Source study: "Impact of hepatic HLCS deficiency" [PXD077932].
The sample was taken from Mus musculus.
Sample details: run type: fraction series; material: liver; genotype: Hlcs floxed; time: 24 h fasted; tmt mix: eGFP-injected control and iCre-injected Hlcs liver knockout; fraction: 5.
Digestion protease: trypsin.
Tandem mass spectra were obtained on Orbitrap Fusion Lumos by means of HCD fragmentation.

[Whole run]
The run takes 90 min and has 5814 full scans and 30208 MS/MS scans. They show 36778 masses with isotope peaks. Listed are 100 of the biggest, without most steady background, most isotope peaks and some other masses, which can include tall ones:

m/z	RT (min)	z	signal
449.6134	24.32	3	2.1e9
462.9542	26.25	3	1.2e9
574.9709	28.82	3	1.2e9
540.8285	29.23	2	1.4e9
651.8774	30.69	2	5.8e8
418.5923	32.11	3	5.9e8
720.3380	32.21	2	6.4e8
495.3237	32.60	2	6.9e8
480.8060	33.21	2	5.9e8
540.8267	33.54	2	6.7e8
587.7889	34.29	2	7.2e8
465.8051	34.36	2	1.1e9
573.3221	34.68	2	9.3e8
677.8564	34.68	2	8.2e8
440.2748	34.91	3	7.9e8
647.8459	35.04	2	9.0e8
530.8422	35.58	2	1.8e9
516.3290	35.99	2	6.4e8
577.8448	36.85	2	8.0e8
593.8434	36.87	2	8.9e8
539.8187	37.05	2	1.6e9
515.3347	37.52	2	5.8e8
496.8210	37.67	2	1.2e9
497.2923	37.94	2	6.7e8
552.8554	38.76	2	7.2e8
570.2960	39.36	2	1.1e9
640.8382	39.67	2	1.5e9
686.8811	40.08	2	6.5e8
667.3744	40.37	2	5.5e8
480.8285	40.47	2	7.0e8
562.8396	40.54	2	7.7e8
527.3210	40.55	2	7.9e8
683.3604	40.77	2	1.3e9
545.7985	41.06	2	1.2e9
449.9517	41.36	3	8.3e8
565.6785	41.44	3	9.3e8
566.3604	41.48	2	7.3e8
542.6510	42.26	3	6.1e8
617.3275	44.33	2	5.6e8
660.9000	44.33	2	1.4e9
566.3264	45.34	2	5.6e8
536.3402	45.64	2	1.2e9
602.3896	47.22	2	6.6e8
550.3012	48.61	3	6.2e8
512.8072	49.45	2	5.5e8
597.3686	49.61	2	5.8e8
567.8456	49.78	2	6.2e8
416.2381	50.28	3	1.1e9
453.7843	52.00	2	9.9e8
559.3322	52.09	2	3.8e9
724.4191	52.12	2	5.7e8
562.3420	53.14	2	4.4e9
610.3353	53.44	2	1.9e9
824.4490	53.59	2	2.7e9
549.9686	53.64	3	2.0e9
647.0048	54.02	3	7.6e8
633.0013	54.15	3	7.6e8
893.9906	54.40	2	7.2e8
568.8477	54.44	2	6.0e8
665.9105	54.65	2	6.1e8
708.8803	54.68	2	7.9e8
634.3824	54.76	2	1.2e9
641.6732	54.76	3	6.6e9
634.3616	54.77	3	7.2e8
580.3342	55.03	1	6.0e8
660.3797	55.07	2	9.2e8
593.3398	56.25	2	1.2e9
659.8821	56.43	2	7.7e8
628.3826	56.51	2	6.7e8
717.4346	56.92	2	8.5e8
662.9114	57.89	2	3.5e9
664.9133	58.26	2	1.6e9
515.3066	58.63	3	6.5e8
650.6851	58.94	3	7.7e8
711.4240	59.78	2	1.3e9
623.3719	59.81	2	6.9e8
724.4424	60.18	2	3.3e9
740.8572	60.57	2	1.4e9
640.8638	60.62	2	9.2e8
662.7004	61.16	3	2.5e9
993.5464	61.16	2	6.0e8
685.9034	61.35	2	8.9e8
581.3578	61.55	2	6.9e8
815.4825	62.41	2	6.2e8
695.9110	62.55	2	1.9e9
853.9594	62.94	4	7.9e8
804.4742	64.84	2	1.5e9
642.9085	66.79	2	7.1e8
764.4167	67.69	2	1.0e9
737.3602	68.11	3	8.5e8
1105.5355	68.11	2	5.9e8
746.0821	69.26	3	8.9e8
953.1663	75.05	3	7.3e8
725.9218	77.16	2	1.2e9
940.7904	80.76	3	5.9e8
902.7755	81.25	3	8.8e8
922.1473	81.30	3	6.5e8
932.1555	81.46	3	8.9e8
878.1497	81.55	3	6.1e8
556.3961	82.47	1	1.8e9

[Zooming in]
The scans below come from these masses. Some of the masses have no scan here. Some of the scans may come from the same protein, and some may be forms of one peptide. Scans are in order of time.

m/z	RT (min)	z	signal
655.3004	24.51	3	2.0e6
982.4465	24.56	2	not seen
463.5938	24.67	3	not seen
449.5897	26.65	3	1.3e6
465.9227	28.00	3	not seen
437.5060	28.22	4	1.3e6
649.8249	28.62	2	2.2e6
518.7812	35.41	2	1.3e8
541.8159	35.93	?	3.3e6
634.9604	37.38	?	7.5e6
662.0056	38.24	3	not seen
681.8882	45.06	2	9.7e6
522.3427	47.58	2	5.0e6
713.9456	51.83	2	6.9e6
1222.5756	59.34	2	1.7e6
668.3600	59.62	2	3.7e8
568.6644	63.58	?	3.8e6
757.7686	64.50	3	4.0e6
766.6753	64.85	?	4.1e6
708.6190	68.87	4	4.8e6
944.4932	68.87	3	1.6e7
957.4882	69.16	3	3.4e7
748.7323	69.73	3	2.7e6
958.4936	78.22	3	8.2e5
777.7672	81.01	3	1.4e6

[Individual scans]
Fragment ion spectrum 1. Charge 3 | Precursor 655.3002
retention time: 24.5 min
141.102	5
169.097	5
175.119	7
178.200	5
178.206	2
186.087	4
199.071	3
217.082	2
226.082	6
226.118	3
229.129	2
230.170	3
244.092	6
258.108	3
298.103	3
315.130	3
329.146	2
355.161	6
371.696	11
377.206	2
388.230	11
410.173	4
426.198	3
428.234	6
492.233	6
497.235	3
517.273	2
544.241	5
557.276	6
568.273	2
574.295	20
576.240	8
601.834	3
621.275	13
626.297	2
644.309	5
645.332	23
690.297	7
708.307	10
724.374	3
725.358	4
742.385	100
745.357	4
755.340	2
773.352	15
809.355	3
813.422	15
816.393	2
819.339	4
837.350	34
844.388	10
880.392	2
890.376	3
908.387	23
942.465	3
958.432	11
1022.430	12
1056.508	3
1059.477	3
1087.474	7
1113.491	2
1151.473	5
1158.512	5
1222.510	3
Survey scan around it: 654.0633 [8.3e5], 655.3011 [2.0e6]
Ion assignments:
175.119	y1
388.230	y4
517.273	y5
574.295	y6
645.332	y7
742.385	y8
371.696	y8(2+)
813.422	y9
942.465	y10
1056.508	y11
377.206	b1
492.233	b2
621.275	b3
708.307	b4
837.350	b5
908.387	b6
1022.430	b7
1151.473	b8
1222.510	b9
229.129	y2-NH3
724.374	y8-H2O
725.358	y8-NH3
428.234	b2-CH4SO
557.276	b3-CH4SO
644.309	b4-CH4SO
690.297	b4-H2O
773.352	b5-CH4SO
819.339	b5-H2O
844.388	b6-CH4SO
890.376	b6-H2O
958.432	b7-CH4SO
1087.474	b8-CH4SO
1158.512	b9-CH4SO
809.355	a5
880.392	a6
141.102	int AP-CO
169.097	int AP
186.087	int AN
199.071	int ES-H2O
217.082	int ES
226.082	int NE-H2O
226.118	int PAG
244.092	int NE
258.108	int AGE
315.130	int EAN
329.146	int AGEA
355.161	int PAGE
426.198	int PAGEA
497.235	int PAGEAA
230.170	tag ion
Candidate: (+229.16)-M(+15.99)DESEANEAPAGEAAAR [99%]
From: Oxidation resistance protein 1 (Oxr1, Q4KMM3)

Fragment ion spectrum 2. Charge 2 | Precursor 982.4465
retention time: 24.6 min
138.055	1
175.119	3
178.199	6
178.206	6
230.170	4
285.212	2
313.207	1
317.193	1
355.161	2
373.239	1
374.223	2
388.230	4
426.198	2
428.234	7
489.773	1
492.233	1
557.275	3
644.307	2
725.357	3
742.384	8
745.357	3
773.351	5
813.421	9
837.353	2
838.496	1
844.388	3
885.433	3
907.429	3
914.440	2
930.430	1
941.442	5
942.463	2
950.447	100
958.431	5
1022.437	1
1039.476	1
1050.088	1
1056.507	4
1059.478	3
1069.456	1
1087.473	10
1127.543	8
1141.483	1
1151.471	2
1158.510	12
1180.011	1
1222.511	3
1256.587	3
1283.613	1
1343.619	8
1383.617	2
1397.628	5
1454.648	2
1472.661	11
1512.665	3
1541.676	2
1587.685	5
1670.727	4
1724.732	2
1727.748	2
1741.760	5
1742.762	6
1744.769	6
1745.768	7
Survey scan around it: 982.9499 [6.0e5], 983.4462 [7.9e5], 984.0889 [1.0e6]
Same neutral mass as scan 1, at another charge and at about the same time. The peaks in common include scan 1's b8, b9, y1, y4, y8, y9, y10 and y11.
Ion assignments:
175.119	y1
317.193	y3
388.230	y4
742.384	y8
813.421	y9
942.463	y10
1056.507	y11
1127.543	y12
1256.587	y13
1343.619	y14
1472.661	y15
1587.685	y16
492.233	b2
837.353	b5
1022.437	b7
1151.471	b8
1222.511	b9
725.357	y8-NH3
1039.476	y11-NH3
1454.648	y15-H2O
428.234	b2-CH4SO
557.275	b3-CH4SO
644.307	b4-CH4SO
773.351	b5-CH4SO
844.388	b6-CH4SO
958.431	b7-CH4SO
1087.473	b8-CH4SO
1158.510	b9-CH4SO
1383.617	b12-CH4SO
1512.665	b13-CH4SO
950.447	p-CH4SO(2+)
355.161	int PAGE
426.198	int PAGEA
230.170	tag ion
Candidate: (+229.16)-M(+15.99)DESEANEAPAGEAAAR [99%]
From: Oxidation resistance protein 1 (Oxr1, Q4KMM3)

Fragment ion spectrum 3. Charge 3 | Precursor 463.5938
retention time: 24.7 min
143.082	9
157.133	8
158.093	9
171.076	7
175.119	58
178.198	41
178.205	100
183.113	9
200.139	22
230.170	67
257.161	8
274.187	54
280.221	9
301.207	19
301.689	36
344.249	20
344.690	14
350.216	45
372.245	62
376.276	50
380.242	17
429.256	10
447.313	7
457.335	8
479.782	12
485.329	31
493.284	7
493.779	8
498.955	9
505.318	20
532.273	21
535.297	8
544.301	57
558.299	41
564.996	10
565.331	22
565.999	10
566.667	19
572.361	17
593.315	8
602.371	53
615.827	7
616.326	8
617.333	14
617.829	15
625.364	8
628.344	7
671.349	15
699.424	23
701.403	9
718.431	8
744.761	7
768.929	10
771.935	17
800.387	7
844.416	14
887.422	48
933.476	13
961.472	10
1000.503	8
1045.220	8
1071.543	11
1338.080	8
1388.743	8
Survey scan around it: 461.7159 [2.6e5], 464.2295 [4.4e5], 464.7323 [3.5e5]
Ion assignments:
175.119	y1
274.187	y2
532.273	y4
344.690	y5(2+)
301.207	b1
372.245	b2
485.329	b3
572.361	b4
701.403	b5
429.256	b6(2+)
493.779	b7(2+)
558.299	b8(2+)
158.093	y1-NH3
257.161	y2-NH3
671.349	y5-NH3
800.387	y6-NH3
887.422	y7-NH3
1000.503	y8-NH3
1071.543	y9-NH3
344.249	a2
457.335	a3
230.170	tag ion
Candidate: (+229.16)-AAISEREEVR [99%]
From: DNA-directed RNA polymerase II subunit GRINL1A (Polr2m, Q6P6I6)

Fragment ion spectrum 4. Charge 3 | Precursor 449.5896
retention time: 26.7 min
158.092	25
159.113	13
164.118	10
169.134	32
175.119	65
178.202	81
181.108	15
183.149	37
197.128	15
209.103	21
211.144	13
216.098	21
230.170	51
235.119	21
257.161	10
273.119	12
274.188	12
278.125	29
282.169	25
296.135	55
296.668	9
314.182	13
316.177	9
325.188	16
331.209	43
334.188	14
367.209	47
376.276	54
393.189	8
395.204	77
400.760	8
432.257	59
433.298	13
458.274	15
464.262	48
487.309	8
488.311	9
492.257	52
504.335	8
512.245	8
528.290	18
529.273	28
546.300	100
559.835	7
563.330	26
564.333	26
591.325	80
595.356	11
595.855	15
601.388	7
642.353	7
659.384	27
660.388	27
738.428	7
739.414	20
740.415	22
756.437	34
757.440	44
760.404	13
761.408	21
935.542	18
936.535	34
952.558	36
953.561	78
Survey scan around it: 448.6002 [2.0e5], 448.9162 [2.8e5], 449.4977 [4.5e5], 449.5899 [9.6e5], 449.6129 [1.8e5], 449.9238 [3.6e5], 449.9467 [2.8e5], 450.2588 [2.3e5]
Ion assignments:
175.119	y1
274.188	y2
331.209	y3
432.257	y4
546.300	y5
659.384	y6
756.437	y7
952.558	y9
395.204	b4
492.257	b5
591.325	b6
158.092	y1-NH3
257.161	y2-NH3
314.182	y3-NH3
528.290	y5-H2O
529.273	y5-NH3
642.353	y6-NH3
738.428	y7-H2O
739.414	y7-NH3
159.113	a2
367.209	a4
464.262	a5
563.330	a6
169.134	int PV-CO
181.108	int AH-CO
183.149	int PL-CO
197.128	int PV
209.103	int AH
211.144	int PL
216.098	int NT
235.119	int HP
273.119	int NTG
278.125	int SAH-H2O
296.135	int SAH
325.188	int PLN
334.188	int HPV
393.189	int SAHP
Candidate: VSAHPVPLNTGVR [99%]
From: N-myc-interactor (Nmi, O35309)

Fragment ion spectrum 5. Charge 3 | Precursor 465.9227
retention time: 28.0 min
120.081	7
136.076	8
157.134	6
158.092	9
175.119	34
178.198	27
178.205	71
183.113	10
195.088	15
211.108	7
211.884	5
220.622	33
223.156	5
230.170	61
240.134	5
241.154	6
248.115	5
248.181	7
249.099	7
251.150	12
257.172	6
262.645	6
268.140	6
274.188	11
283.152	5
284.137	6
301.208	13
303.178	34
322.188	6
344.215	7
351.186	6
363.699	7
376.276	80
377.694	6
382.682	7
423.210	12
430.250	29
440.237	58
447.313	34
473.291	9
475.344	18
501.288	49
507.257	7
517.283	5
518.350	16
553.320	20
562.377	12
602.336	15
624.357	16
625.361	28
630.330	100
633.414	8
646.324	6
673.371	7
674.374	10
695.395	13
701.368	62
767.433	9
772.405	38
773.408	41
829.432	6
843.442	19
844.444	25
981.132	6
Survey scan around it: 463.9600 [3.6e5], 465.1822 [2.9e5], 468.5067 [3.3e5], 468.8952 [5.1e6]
Ion assignments:
175.119	y1
303.178	y3
440.237	y4
220.622	y4(2+)
553.320	y5
624.357	y6
695.395	y7
301.208	b1
430.250	b2
501.288	b3
630.330	b4
701.368	b5
772.405	b6
843.442	b7
158.092	y1-NH3
423.210	y4-NH3
473.291	a3
602.336	a4
673.371	a5
195.088	int HG
223.156	int IH-CO
251.150	int IH
322.188	int AIH
230.170	tag ion
Candidate: (+229.16)-AEAEAAAIHGAR [99%]
From: RNA-binding protein 26 (Rbm26, Q6NZN0)

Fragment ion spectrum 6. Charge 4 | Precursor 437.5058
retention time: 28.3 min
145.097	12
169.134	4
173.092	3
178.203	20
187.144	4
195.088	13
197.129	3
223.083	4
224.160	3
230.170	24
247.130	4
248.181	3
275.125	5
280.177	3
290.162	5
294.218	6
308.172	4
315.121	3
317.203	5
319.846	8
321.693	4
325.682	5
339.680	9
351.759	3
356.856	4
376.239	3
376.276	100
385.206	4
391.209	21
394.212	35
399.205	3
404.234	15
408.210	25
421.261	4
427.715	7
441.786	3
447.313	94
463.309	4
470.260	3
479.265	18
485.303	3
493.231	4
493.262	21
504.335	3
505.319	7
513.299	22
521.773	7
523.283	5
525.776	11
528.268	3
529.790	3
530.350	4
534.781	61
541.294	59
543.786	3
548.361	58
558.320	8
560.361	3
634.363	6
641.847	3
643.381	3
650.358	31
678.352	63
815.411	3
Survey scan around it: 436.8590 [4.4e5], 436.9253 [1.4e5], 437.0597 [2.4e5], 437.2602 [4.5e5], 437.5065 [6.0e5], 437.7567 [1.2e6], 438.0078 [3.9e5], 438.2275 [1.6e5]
Ion assignments:
376.276	y1
447.313	y2
224.160	y2(2+)
548.361	y3
317.203	b1
404.234	b2
541.294	b3
678.352	b4
339.680	b4(2+)
815.411	b5
408.210	b5(2+)
493.262	b7(2+)
543.786	b8(2+)
530.350	y3-H2O
523.283	b3-H2O
399.205	b5-H2O(2+)
427.715	b6-H2O(2+)
534.781	b8-H2O(2+)
641.847	b10-H2O(2+)
376.239	a2
513.299	a3
650.358	a4
145.097	int TA-CO
173.092	int TA
195.088	int HG
247.130	int HH-CO
275.125	int HH
308.172	int HGL
230.170	tag ion
Candidate: (+229.16)-SSHHHGLTITAK(+229.16) [99%]
From: Protein AMBP (Ambp, Q07456)

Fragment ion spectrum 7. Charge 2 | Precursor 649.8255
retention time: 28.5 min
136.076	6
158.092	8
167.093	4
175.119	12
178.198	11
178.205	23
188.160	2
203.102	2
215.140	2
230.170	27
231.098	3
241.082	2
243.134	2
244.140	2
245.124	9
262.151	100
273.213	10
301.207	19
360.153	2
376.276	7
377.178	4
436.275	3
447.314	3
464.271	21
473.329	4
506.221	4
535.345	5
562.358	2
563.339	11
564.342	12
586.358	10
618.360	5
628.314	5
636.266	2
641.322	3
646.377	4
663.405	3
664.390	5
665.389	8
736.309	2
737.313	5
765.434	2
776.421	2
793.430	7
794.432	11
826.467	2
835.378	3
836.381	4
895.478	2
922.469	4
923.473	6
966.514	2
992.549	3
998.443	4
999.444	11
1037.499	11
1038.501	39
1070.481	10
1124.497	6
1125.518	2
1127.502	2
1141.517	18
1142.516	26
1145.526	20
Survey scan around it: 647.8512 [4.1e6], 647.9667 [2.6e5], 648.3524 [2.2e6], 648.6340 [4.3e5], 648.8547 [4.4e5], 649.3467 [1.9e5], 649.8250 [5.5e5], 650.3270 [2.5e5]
Ion assignments:
175.119	y1
262.151	y2
377.178	y3
506.221	y4
736.309	y6
835.378	y7
998.443	y8
301.207	b1
464.271	b2
563.339	b3
664.390	b4
793.430	b5
922.469	b6
1037.499	b7
158.092	y1-NH3
244.140	y2-H2O
245.124	y2-NH3
360.153	y3-NH3
646.377	b4-H2O
273.213	a1
436.275	a2
535.345	a3
765.434	a5
203.102	int TE-CO
231.098	int TE
136.076	Imm-Y
230.170	tag ion
Candidate: (+229.16)-AYVTEEDSR [99%]
From: Serine hydrolase BPHL (Bphl, Q8R164)

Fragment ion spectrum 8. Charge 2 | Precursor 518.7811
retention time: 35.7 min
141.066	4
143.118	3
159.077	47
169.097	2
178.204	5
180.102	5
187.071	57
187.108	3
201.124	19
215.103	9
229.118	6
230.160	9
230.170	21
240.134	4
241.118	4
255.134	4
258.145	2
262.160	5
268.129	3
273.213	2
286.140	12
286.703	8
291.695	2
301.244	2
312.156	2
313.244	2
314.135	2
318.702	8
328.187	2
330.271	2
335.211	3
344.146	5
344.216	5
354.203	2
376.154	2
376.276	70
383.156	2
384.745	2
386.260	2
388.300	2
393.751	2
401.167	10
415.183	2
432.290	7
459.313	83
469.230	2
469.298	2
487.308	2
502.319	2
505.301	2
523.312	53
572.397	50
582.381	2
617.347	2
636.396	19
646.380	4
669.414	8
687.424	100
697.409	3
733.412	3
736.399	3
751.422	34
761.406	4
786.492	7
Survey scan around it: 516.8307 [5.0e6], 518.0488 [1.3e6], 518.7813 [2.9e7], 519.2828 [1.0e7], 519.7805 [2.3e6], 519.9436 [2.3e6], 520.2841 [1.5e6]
Ion assignments:
376.276	y1
523.312	y2
636.396	y3
751.422	y4
187.071	b2
286.140	b3
401.167	b4
459.313	y2-CH4SO
505.301	y2-H2O
572.397	y3-CH4SO
687.424	y4-CH4SO
733.412	y4-H2O
786.492	y5-CH4SO
268.129	b3-H2O
383.156	b4-H2O
159.077	a2
258.145	a3
187.108	int VD-CO
201.124	int DL-CO
215.103	int VD
229.118	int DL
328.187	int VDL
376.154	int DLM(+15.99)
230.170	tag ion
Candidate: DAVDLM(+15.99)K(+229.16) [99%]
From: Serine hydrolase BPHL (Bphl, Q8R164)

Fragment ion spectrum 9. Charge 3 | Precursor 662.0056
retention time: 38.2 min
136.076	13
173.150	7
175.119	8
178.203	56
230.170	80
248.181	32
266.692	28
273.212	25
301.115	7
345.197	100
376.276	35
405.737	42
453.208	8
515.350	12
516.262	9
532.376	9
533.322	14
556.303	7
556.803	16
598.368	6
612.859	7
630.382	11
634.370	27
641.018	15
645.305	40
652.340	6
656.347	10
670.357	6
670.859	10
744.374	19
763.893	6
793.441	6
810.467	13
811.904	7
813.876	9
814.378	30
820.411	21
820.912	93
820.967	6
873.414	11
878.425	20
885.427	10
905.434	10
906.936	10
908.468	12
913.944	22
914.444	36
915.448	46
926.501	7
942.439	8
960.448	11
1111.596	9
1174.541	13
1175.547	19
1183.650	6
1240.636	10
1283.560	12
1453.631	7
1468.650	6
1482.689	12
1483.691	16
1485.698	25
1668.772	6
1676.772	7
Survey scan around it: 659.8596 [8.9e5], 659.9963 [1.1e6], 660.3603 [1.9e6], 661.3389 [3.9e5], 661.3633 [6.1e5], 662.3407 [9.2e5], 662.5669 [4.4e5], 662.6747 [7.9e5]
Ion assignments:
376.276	y1
532.376	y2
266.692	y2(2+)
810.467	y4
405.737	y4(2+)
1111.596	y7
556.303	y7(2+)
1240.636	y8
670.357	y9(2+)
820.411	y13(2+)
345.197	b1
516.262	b4
645.305	b5
744.374	b6
873.414	b7
960.448	b8
1174.541	b10
515.350	y2-NH3
630.382	y3-NH3
793.441	y4-NH3
908.468	y5-NH3
811.904	y13-NH3(2+)
942.439	b8-H2O
301.115	int GGGE
136.076	Imm-Y
230.170	tag ion
670.859	y9(2+) iso1
Candidate: (+229.16)-N(+0.98)GGGEVESVDYDRK(+229.16) [99%]
From: N-myc-interactor (Nmi, O35309)

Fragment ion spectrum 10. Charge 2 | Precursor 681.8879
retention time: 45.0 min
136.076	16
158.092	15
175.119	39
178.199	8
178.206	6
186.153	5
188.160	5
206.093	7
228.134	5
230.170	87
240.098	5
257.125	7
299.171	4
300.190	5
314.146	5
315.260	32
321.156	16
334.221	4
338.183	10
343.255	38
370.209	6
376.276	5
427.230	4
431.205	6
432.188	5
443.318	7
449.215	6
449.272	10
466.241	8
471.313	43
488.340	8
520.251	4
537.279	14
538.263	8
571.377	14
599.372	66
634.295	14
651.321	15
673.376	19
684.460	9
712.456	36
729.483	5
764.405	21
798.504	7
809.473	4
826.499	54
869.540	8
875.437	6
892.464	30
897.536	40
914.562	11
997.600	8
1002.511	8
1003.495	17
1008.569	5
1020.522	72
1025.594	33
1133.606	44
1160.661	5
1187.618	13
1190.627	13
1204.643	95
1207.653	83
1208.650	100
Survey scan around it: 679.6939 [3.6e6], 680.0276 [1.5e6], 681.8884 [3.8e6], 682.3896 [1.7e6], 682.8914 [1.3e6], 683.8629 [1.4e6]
Ion assignments:
175.119	y1
338.183	y2
466.241	y3
537.279	y4
651.321	y5
764.405	y6
892.464	y7
1020.522	y8
343.255	b1
471.313	b2
599.372	b3
712.456	b4
826.499	b5
897.536	b6
1025.594	b7
158.092	y1-NH3
321.156	y2-NH3
449.215	y3-NH3
520.251	y4-NH3
634.295	y5-NH3
875.437	y7-NH3
1003.495	y8-NH3
809.473	b5-NH3
1008.569	b7-NH3
315.260	a1
443.318	a2
571.377	a3
684.460	a4
798.504	a5
869.540	a6
997.600	a7
673.376	p-NH3(2+)
228.134	int LN
257.125	int QQ
299.171	int LNA
314.146	int NAQ
370.209	int QQL
427.230	int QLNA
136.076	Imm-Y
230.170	tag ion
Candidate: (+229.16)-LQQLNAQYR [99%]
From: 2-oxo-4-hydroxy-4-carboxy-5-ureidoimidazoline decarboxylase (Urad, Q283N4)

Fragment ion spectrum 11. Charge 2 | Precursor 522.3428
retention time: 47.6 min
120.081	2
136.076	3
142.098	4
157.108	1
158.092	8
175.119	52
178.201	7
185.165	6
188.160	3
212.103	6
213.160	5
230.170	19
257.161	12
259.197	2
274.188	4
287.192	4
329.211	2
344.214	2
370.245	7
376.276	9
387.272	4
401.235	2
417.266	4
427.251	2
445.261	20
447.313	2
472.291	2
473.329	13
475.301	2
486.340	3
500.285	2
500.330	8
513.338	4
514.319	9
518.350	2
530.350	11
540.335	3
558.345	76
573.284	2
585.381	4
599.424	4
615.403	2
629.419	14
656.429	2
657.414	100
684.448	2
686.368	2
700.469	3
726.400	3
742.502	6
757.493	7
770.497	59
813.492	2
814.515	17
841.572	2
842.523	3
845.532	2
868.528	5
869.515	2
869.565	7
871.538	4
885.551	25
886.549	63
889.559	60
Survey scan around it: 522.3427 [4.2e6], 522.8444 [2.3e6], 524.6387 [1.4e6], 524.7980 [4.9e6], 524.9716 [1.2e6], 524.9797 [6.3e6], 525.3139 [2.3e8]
Ion assignments:
175.119	y1
274.188	y2
387.272	y3
486.340	y4
599.424	y5
700.469	y6
757.493	y7
287.192	b1
344.214	b2
445.261	b3
558.345	b4
657.414	b5
770.497	b6
869.565	b7
157.108	y1-H2O
158.092	y1-NH3
257.161	y2-NH3
370.245	y3-NH3
427.251	b3-H2O
540.335	b4-H2O
259.197	a1
417.266	a3
530.350	a4
629.419	a5
742.502	a6
841.572	a7
513.338	p-H2O(2+)
185.165	int LV-CO
213.160	int LV
230.170	tag ion
Candidate: (+229.16)-GGTLVLVR [99%]
From: Sulfate anion transporter 1 (Slc26a1, P58735)
Probable co-eluting peptide: (+229.16)-LLEVEHPAAK(+229.16)/3 at m/z 522.32, with y1 376.276, y2 447.313, y3 518.350, b3 585.381, y4 615.403, b4 684.448, b5 813.492

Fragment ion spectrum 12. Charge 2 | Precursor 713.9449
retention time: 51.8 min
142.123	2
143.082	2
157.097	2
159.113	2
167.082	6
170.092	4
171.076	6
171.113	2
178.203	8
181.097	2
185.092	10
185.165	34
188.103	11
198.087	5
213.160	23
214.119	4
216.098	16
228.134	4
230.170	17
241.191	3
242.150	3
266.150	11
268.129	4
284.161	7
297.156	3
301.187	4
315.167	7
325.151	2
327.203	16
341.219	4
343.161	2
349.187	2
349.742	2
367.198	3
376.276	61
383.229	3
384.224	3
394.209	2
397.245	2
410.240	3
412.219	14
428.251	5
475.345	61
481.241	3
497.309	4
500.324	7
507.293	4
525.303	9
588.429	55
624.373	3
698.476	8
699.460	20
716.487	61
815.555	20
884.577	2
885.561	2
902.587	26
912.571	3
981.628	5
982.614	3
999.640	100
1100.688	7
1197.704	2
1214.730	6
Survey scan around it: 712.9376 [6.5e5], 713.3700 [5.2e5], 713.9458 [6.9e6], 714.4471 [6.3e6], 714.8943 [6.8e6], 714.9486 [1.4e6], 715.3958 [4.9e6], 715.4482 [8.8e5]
Ion assignments:
376.276	y1
475.345	y2
588.429	y3
716.487	y4
815.555	y5
902.587	y6
999.640	y7
500.324	y7(2+)
1100.688	y8
1214.730	y9
213.160	b2
327.203	b3
428.251	b4
525.303	b5
698.476	y4-H2O
699.460	y4-NH3
884.577	y6-H2O
885.561	y6-NH3
981.628	y7-H2O
982.614	y7-NH3
1197.704	y9-NH3
410.240	b4-H2O
507.293	b5-H2O
185.165	a2
497.309	a5
157.097	int PS-CO
167.082	int PS-H2O
185.092	int PS
188.103	int NT-CO
198.087	int NT-H2O
214.119	int VN
216.098	int NT
228.134	int VQ
242.150	int QL
266.150	int PSV-H2O
284.161	int PSV
297.156	int VNT-H2O
315.167	int VNT
341.219	int VQL
412.219	int VNTP
624.373	int PSVQLV
230.170	tag ion
Candidate: LVNTPSVQLVK(+229.16) [99%]
From: [Pyruvate dehydrogenase (acetyl-transferring)] kinase isozyme 4, mitochondrial (Pdk4, O70571)

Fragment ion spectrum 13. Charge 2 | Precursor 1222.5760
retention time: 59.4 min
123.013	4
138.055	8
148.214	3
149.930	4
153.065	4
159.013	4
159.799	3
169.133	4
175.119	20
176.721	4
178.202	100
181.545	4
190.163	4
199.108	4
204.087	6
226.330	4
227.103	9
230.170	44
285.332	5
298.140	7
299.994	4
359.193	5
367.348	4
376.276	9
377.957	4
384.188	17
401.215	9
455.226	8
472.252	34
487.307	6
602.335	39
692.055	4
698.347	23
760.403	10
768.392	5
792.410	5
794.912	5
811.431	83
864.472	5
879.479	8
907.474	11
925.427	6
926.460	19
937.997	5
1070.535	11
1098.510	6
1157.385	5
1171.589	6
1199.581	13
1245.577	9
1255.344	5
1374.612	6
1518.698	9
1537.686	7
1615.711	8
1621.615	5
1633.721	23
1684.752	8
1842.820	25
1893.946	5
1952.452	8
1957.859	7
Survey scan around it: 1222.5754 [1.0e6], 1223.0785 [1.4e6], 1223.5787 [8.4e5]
Ion assignments:
175.119	y1
401.215	y3
472.252	y4
698.347	y6
811.431	y7
926.460	y8
1098.510	y10
1245.577	y11
1374.612	y12
1537.686	y13
1684.752	y14
1842.820	y16
1957.859	y17
487.307	b2
602.335	b3
760.403	b5
907.474	b6
1070.535	b7
1199.581	b8
1518.698	b11
1633.721	b12
384.188	y3-NH3
455.226	y4-NH3
1615.711	b12-H2O
879.479	a6
1171.589	a8
199.108	int PE-CO
227.103	int PE
298.140	int PEA
230.170	tag ion
Candidate: (+229.16)-KEDGTFYEFGDDIPEAPER [80%]; alternatively K(+229.16)EDGTFYEFGDDIPEAPER [15%]
From: Asparagine--tRNA ligase, cytoplasmic (Nars1, Q8BP47)

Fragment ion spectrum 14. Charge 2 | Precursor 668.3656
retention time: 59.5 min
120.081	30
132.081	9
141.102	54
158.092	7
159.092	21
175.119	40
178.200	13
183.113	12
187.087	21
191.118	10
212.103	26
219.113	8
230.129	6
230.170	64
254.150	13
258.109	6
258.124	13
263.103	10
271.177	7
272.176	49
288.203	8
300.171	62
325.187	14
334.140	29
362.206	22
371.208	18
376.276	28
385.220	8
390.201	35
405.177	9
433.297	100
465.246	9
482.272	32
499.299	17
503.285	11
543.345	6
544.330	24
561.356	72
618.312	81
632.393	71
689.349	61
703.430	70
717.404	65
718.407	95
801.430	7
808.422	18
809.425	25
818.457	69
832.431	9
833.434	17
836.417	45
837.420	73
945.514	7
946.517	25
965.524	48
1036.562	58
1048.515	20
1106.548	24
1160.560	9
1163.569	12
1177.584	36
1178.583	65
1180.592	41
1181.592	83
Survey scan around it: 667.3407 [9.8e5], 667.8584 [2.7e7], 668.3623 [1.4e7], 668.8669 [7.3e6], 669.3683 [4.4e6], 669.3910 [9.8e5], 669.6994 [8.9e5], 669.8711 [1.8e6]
Ion assignments:
376.276	y1
433.297	y2
561.356	y3
632.393	y4
703.430	y5
818.457	y6
965.524	y7
1036.562	y8
300.171	b2
371.208	b3
543.345	y3-H2O
544.330	y3-NH3
801.430	y6-NH3
272.176	a2
258.109	int DAA
334.140	int AFD
405.177	int AFDA
120.081	Imm-F
159.092	Imm-W
230.170	tag ion
Candidate: LWAFDAAQGK(+229.16) [99%]
From: Protein AMBP (Ambp, Q07456)

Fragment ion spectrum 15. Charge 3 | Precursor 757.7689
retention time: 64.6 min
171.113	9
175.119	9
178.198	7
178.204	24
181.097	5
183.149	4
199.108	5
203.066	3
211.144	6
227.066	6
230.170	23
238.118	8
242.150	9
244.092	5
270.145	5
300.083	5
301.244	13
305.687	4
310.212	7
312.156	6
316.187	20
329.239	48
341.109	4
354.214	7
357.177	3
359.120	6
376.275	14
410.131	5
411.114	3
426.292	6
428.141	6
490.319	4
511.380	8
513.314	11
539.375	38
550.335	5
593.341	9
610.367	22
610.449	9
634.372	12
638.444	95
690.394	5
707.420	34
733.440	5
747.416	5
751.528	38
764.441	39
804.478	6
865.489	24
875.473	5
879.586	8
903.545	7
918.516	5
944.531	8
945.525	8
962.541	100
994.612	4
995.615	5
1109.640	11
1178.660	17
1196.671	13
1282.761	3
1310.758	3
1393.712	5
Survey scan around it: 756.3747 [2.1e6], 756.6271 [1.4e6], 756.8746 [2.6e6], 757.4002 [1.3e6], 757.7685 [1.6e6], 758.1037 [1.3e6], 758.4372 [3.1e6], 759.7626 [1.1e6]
Ion assignments:
175.119	y1
513.314	y4
610.367	y5
305.687	y5(2+)
707.420	y6
354.214	y6(2+)
764.441	y7
865.489	y8
962.541	y9
329.239	b1
426.292	b2
539.375	b3
638.444	b4
751.528	b5
879.586	b6
994.612	b7
1109.640	b8
1196.671	b9
593.341	y5-NH3
690.394	y6-NH3
747.416	y7-NH3
944.531	y9-H2O
1178.660	b9-H2O
301.244	a1
511.380	a3
610.449	a4
171.113	int PT-CO
181.097	int PT-H2O
183.149	int PI-CO
199.108	int PT
203.066	int DS
211.144	int PI
242.150	int IQ
244.092	int QD
310.212	int PIV
357.177	int IQD
359.120	int QDD
230.170	tag ion
995.615	b7 iso1
Candidate: (+229.16)-VPIVIQDDSLPTGPPPQIR [99%]
From: SUZ RNA-binding domain-containing (Szrd1, Q6NXN1)

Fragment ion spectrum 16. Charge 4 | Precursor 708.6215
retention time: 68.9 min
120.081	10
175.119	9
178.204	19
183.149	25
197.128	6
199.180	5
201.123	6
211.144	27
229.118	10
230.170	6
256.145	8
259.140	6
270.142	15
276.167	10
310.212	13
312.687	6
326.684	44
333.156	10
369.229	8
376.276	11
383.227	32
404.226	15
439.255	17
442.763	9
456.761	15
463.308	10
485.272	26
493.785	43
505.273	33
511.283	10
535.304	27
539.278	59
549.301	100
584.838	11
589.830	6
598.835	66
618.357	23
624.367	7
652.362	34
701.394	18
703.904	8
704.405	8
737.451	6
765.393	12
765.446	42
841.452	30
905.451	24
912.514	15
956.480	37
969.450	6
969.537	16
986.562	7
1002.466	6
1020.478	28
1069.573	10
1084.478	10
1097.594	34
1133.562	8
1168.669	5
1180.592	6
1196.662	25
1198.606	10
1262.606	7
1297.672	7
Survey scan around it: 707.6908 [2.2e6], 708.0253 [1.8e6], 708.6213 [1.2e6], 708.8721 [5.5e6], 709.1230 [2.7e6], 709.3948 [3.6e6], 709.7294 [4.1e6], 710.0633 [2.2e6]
Ion assignments:
175.119	y1
276.167	y2
404.226	y3
505.273	y4
618.357	y5
765.393	y6
969.450	y8
1084.478	y9
539.278	b3
270.142	b3(2+)
652.362	b4
326.684	b4(2+)
765.446	b5
383.227	b5(2+)
912.514	b6
456.761	b6(2+)
969.537	b7
485.272	b7(2+)
1097.594	b8
549.301	b8(2+)
1196.662	b9
598.835	b9(2+)
703.904	b11(2+)
259.140	y2-NH3
701.394	y6-CH4SO
905.451	y8-CH4SO
1020.478	y9-CH4SO
1133.562	y10-CH4SO
1262.606	y11-CH4SO
589.830	b9-H2O(2+)
511.283	a3
624.367	a4
737.451	a5
1168.669	a9
183.149	int PL-CO
197.128	int VP
201.123	int VE-CO
211.144	int PL
229.118	int VE
310.212	int VPL
333.156	int FGQ
439.255	int PLVE
120.081	Imm-F
230.170	tag ion
704.405	b11(2+) iso1
Candidate: (+229.16)-DGHLLFGQVPLVEIDGM(+15.99)M(+15.99)LTQTR [99%]
From: Glutathione S-transferase A4 (Gsta4, P24472)

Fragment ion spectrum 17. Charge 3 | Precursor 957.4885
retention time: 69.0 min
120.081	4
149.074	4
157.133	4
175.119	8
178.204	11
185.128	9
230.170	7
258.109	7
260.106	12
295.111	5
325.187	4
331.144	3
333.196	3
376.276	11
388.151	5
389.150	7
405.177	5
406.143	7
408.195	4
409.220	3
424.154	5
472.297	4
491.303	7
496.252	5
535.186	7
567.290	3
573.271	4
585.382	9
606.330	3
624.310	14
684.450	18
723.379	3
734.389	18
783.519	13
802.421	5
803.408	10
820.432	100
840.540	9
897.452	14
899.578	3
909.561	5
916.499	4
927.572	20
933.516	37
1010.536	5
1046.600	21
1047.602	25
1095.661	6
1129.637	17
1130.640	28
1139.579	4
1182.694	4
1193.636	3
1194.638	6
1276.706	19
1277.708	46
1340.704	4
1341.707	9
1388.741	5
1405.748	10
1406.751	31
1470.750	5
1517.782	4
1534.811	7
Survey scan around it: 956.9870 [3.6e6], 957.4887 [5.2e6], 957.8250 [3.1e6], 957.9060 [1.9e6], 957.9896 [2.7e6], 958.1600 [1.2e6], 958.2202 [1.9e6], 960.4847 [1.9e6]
Ion assignments:
376.276	y1
491.303	y2
606.330	y3
734.389	y5
897.452	y6
1010.536	y7
1139.579	y8
472.297	b2
585.382	b3
684.450	b4
783.519	b5
840.540	b6
927.572	b7
1095.661	b9
1182.694	b10
909.561	b7-H2O
899.578	a7
230.170	tag ion
Candidate: (+229.16)-LELVVGSPASC(+57.02)M(+15.99)ELELYGADDK(+229.16) [99%]
From: Tubulin-folding cofactor B (Tbcb, Q9D1E6)

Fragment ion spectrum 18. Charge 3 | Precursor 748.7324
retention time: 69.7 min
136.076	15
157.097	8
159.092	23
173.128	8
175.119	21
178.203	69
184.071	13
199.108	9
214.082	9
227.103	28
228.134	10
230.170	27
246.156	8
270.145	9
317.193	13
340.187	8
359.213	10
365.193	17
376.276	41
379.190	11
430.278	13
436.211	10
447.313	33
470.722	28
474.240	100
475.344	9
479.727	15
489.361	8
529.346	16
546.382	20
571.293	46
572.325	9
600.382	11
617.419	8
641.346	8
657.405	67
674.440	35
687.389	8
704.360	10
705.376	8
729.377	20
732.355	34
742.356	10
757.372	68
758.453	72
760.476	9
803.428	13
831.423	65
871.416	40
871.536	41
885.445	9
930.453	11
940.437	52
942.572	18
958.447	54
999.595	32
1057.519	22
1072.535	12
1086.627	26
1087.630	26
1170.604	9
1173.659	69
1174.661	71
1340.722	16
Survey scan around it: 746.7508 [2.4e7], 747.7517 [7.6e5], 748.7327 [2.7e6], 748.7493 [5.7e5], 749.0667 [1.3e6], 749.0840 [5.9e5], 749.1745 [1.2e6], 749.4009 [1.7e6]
Ion assignments:
175.119	y1
246.156	y2
317.193	y3
430.278	y4
529.346	y5
600.382	y6
657.405	y7
758.453	y8
871.536	y9
942.572	y10
999.595	y11
1086.627	y12
1173.659	y13
687.389	y15(2+)
359.213	b1
474.240	b2
571.293	b3
757.372	b4
871.416	b5
958.447	b6
940.437	b6-H2O
729.377	a4
930.453	a6
228.134	int GAV
159.092	Imm-W
230.170	tag ion
1087.630	y12 iso1
1174.661	y13 iso1
Candidate: (+229.16)-EDPWNSISSGALTGAVLAAR [99%]
From: Mitochondrial import inner membrane translocase subunit Tim17-B (Timm17b, Q9Z0V7)
Probable co-eluting peptide: (+229.16)-DLNC(+57.02)VPEIADTLGAVAK(+229.16)/3 at m/z 748.75, with y1 376.276, y2 447.313, y3 546.382, b3 572.325, y4 617.419, y5 674.440, b4 732.355, b5 831.423, b7 1057.519, b8 1170.604

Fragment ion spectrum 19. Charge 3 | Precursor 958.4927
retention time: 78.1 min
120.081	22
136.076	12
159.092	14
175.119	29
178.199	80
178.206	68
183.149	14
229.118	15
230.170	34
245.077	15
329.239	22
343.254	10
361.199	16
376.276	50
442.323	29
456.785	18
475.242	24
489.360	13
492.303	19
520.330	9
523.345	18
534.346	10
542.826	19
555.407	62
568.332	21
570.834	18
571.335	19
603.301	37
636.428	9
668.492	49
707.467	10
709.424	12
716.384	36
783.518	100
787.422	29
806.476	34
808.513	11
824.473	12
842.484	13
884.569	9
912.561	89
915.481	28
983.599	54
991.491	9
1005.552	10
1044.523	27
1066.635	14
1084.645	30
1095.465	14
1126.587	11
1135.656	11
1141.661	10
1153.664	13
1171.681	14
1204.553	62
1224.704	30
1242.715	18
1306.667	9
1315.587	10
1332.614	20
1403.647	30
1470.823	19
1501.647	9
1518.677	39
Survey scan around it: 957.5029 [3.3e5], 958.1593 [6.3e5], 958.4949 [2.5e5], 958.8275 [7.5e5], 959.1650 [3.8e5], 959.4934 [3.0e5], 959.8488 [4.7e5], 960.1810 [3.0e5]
Ion assignments:
175.119	y1
361.199	y2
475.242	y3
603.301	y4
716.384	y5
787.422	y6
915.481	y7
1044.523	y8
1204.553	y9
1332.614	y10
1403.647	y11
1518.677	y12
329.239	b1
442.323	b2
555.407	b3
668.492	b4
783.518	b5
912.561	b6
983.599	b7
1084.645	b8
1171.681	b9
1242.715	b10
1470.823	b12
1315.587	y10-NH3
1501.647	y12-NH3
1066.635	b8-H2O
1153.664	b9-H2O
1224.704	b10-H2O
884.569	a6
229.118	int LD
245.077	int DE
159.092	Imm-W
230.170	tag ion
Candidate: (+229.16)-VLILDEATSALDAQC(+57.02)EQALQNWR [99%]
From: Antigen peptide transporter 2 (Tap2, P36371)

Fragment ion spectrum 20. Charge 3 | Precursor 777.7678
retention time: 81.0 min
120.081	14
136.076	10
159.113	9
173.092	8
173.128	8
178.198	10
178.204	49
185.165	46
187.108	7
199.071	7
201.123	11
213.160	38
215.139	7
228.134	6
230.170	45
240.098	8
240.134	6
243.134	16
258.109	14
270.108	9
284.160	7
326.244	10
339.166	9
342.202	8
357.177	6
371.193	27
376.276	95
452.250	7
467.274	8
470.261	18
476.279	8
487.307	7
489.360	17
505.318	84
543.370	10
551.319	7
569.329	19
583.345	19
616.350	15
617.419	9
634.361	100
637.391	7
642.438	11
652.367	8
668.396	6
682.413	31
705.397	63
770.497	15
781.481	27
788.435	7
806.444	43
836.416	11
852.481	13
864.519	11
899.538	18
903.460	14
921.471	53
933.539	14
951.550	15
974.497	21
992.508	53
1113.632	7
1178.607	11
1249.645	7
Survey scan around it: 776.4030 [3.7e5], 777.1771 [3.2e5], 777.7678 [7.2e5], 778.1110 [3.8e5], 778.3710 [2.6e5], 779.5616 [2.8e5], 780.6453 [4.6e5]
Ion assignments:
376.276	y1
505.318	y2
634.361	y3
705.397	y4
806.444	y5
921.471	y6
992.508	y7
1178.607	y9
1249.645	y10
213.160	b2
326.244	b3
583.345	b5
682.413	b6
781.481	b7
487.307	y2-H2O
616.350	y3-H2O
788.435	y5-H2O
903.460	y6-H2O
974.497	y7-H2O
864.519	b8-H2O
951.550	b9-H2O
185.165	a2
159.113	int SV-CO
173.092	int TA
173.128	int VT-CO
187.108	int SV
201.123	int VT
215.139	int LE-CO
228.134	int QV
240.098	int EQ-H2O
243.134	int LE
258.109	int EQ
339.166	int EQV-H2O
342.202	int VLE
357.177	int EQV
371.193	int LEQ
470.261	int VLEQ
230.170	tag ion
Candidate: LVLEQVVTSIASVADTAEEK(+229.16) [99%]
From: Importin-5 (Ipo5, Q8BKC5)

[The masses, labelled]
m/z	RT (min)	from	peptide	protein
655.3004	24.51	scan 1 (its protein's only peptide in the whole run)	(+229.16)-M(+15.99)DESEANEAPAGEAAAR	Oxr1 (rests on one peptide)
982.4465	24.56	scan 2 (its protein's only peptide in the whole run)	(+229.16)-M(+15.99)DESEANEAPAGEAAAR	Oxr1 (rests on one peptide)
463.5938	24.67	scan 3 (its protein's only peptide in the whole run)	(+229.16)-AAISEREEVR	Polr2m (rests on one peptide)
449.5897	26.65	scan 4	VSAHPVPLNTGVR	Nmi
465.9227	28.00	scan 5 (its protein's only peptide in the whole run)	(+229.16)-AEAEAAAIHGAR	Rbm26 (rests on one peptide)
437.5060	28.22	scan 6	(+229.16)-SSHHHGLTITAK(+229.16)	Ambp
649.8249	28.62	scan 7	(+229.16)-AYVTEEDSR	Bphl
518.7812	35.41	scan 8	DAVDLM(+15.99)K(+229.16)	Bphl
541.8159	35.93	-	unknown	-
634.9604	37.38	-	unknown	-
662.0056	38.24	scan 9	(+229.16)-N(+0.98)GGGEVESVDYDRK(+229.16)	Nmi
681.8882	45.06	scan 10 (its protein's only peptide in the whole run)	(+229.16)-LQQLNAQYR	Urad (rests on one peptide)
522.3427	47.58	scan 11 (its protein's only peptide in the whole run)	(+229.16)-GGTLVLVR	Slc26a1 (rests on one peptide)
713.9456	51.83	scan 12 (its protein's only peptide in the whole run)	LVNTPSVQLVK(+229.16)	Pdk4 (rests on one peptide)
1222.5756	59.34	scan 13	(+229.16)-KEDGTFYEFGDDIPEAPER (site uncertain)	Nars1
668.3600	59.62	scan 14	LWAFDAAQGK(+229.16)	Ambp
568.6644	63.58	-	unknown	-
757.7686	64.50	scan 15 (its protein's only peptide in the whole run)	(+229.16)-VPIVIQDDSLPTGPPPQIR	Szrd1 (rests on one peptide)
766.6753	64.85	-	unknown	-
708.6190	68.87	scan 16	(+229.16)-DGHLLFGQVPLVEIDGM(+15.99)M(+15.99)LTQTR	Gsta4
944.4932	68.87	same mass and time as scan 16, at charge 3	(+229.16)-DGHLLFGQVPLVEIDGM(+15.99)M(+15.99)LTQTR	Gsta4
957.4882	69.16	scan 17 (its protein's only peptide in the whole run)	(+229.16)-LELVVGSPASC(+57.02)M(+15.99)ELELYGADDK(+229.16)	Tbcb (rests on one peptide)
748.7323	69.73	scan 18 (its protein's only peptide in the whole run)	(+229.16)-EDPWNSISSGALTGAVLAAR	Timm17b (rests on one peptide)
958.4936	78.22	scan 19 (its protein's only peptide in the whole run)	(+229.16)-VLILDEATSALDAQC(+57.02)EQALQNWR	Tap2 (rests on one peptide)
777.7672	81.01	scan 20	LVLEQVVTSIASVADTAEEK(+229.16)	Ipo5

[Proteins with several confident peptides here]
- Scans 4 and 9: 2 peptides of N-myc-interactor (Nmi, O35309). These scans cover residues 136-148 and 187-200 of its 314 residues.
- Scans 6 and 14: 2 peptides of Protein AMBP (Ambp, Q07456). These scans cover residues 137-148 and 301-310 of its 349 residues.
- Scans 7 and 8: 2 peptides of Serine hydrolase BPHL (Bphl, Q8R164). These scans cover residues 120-126 and 166-174 of its 291 residues.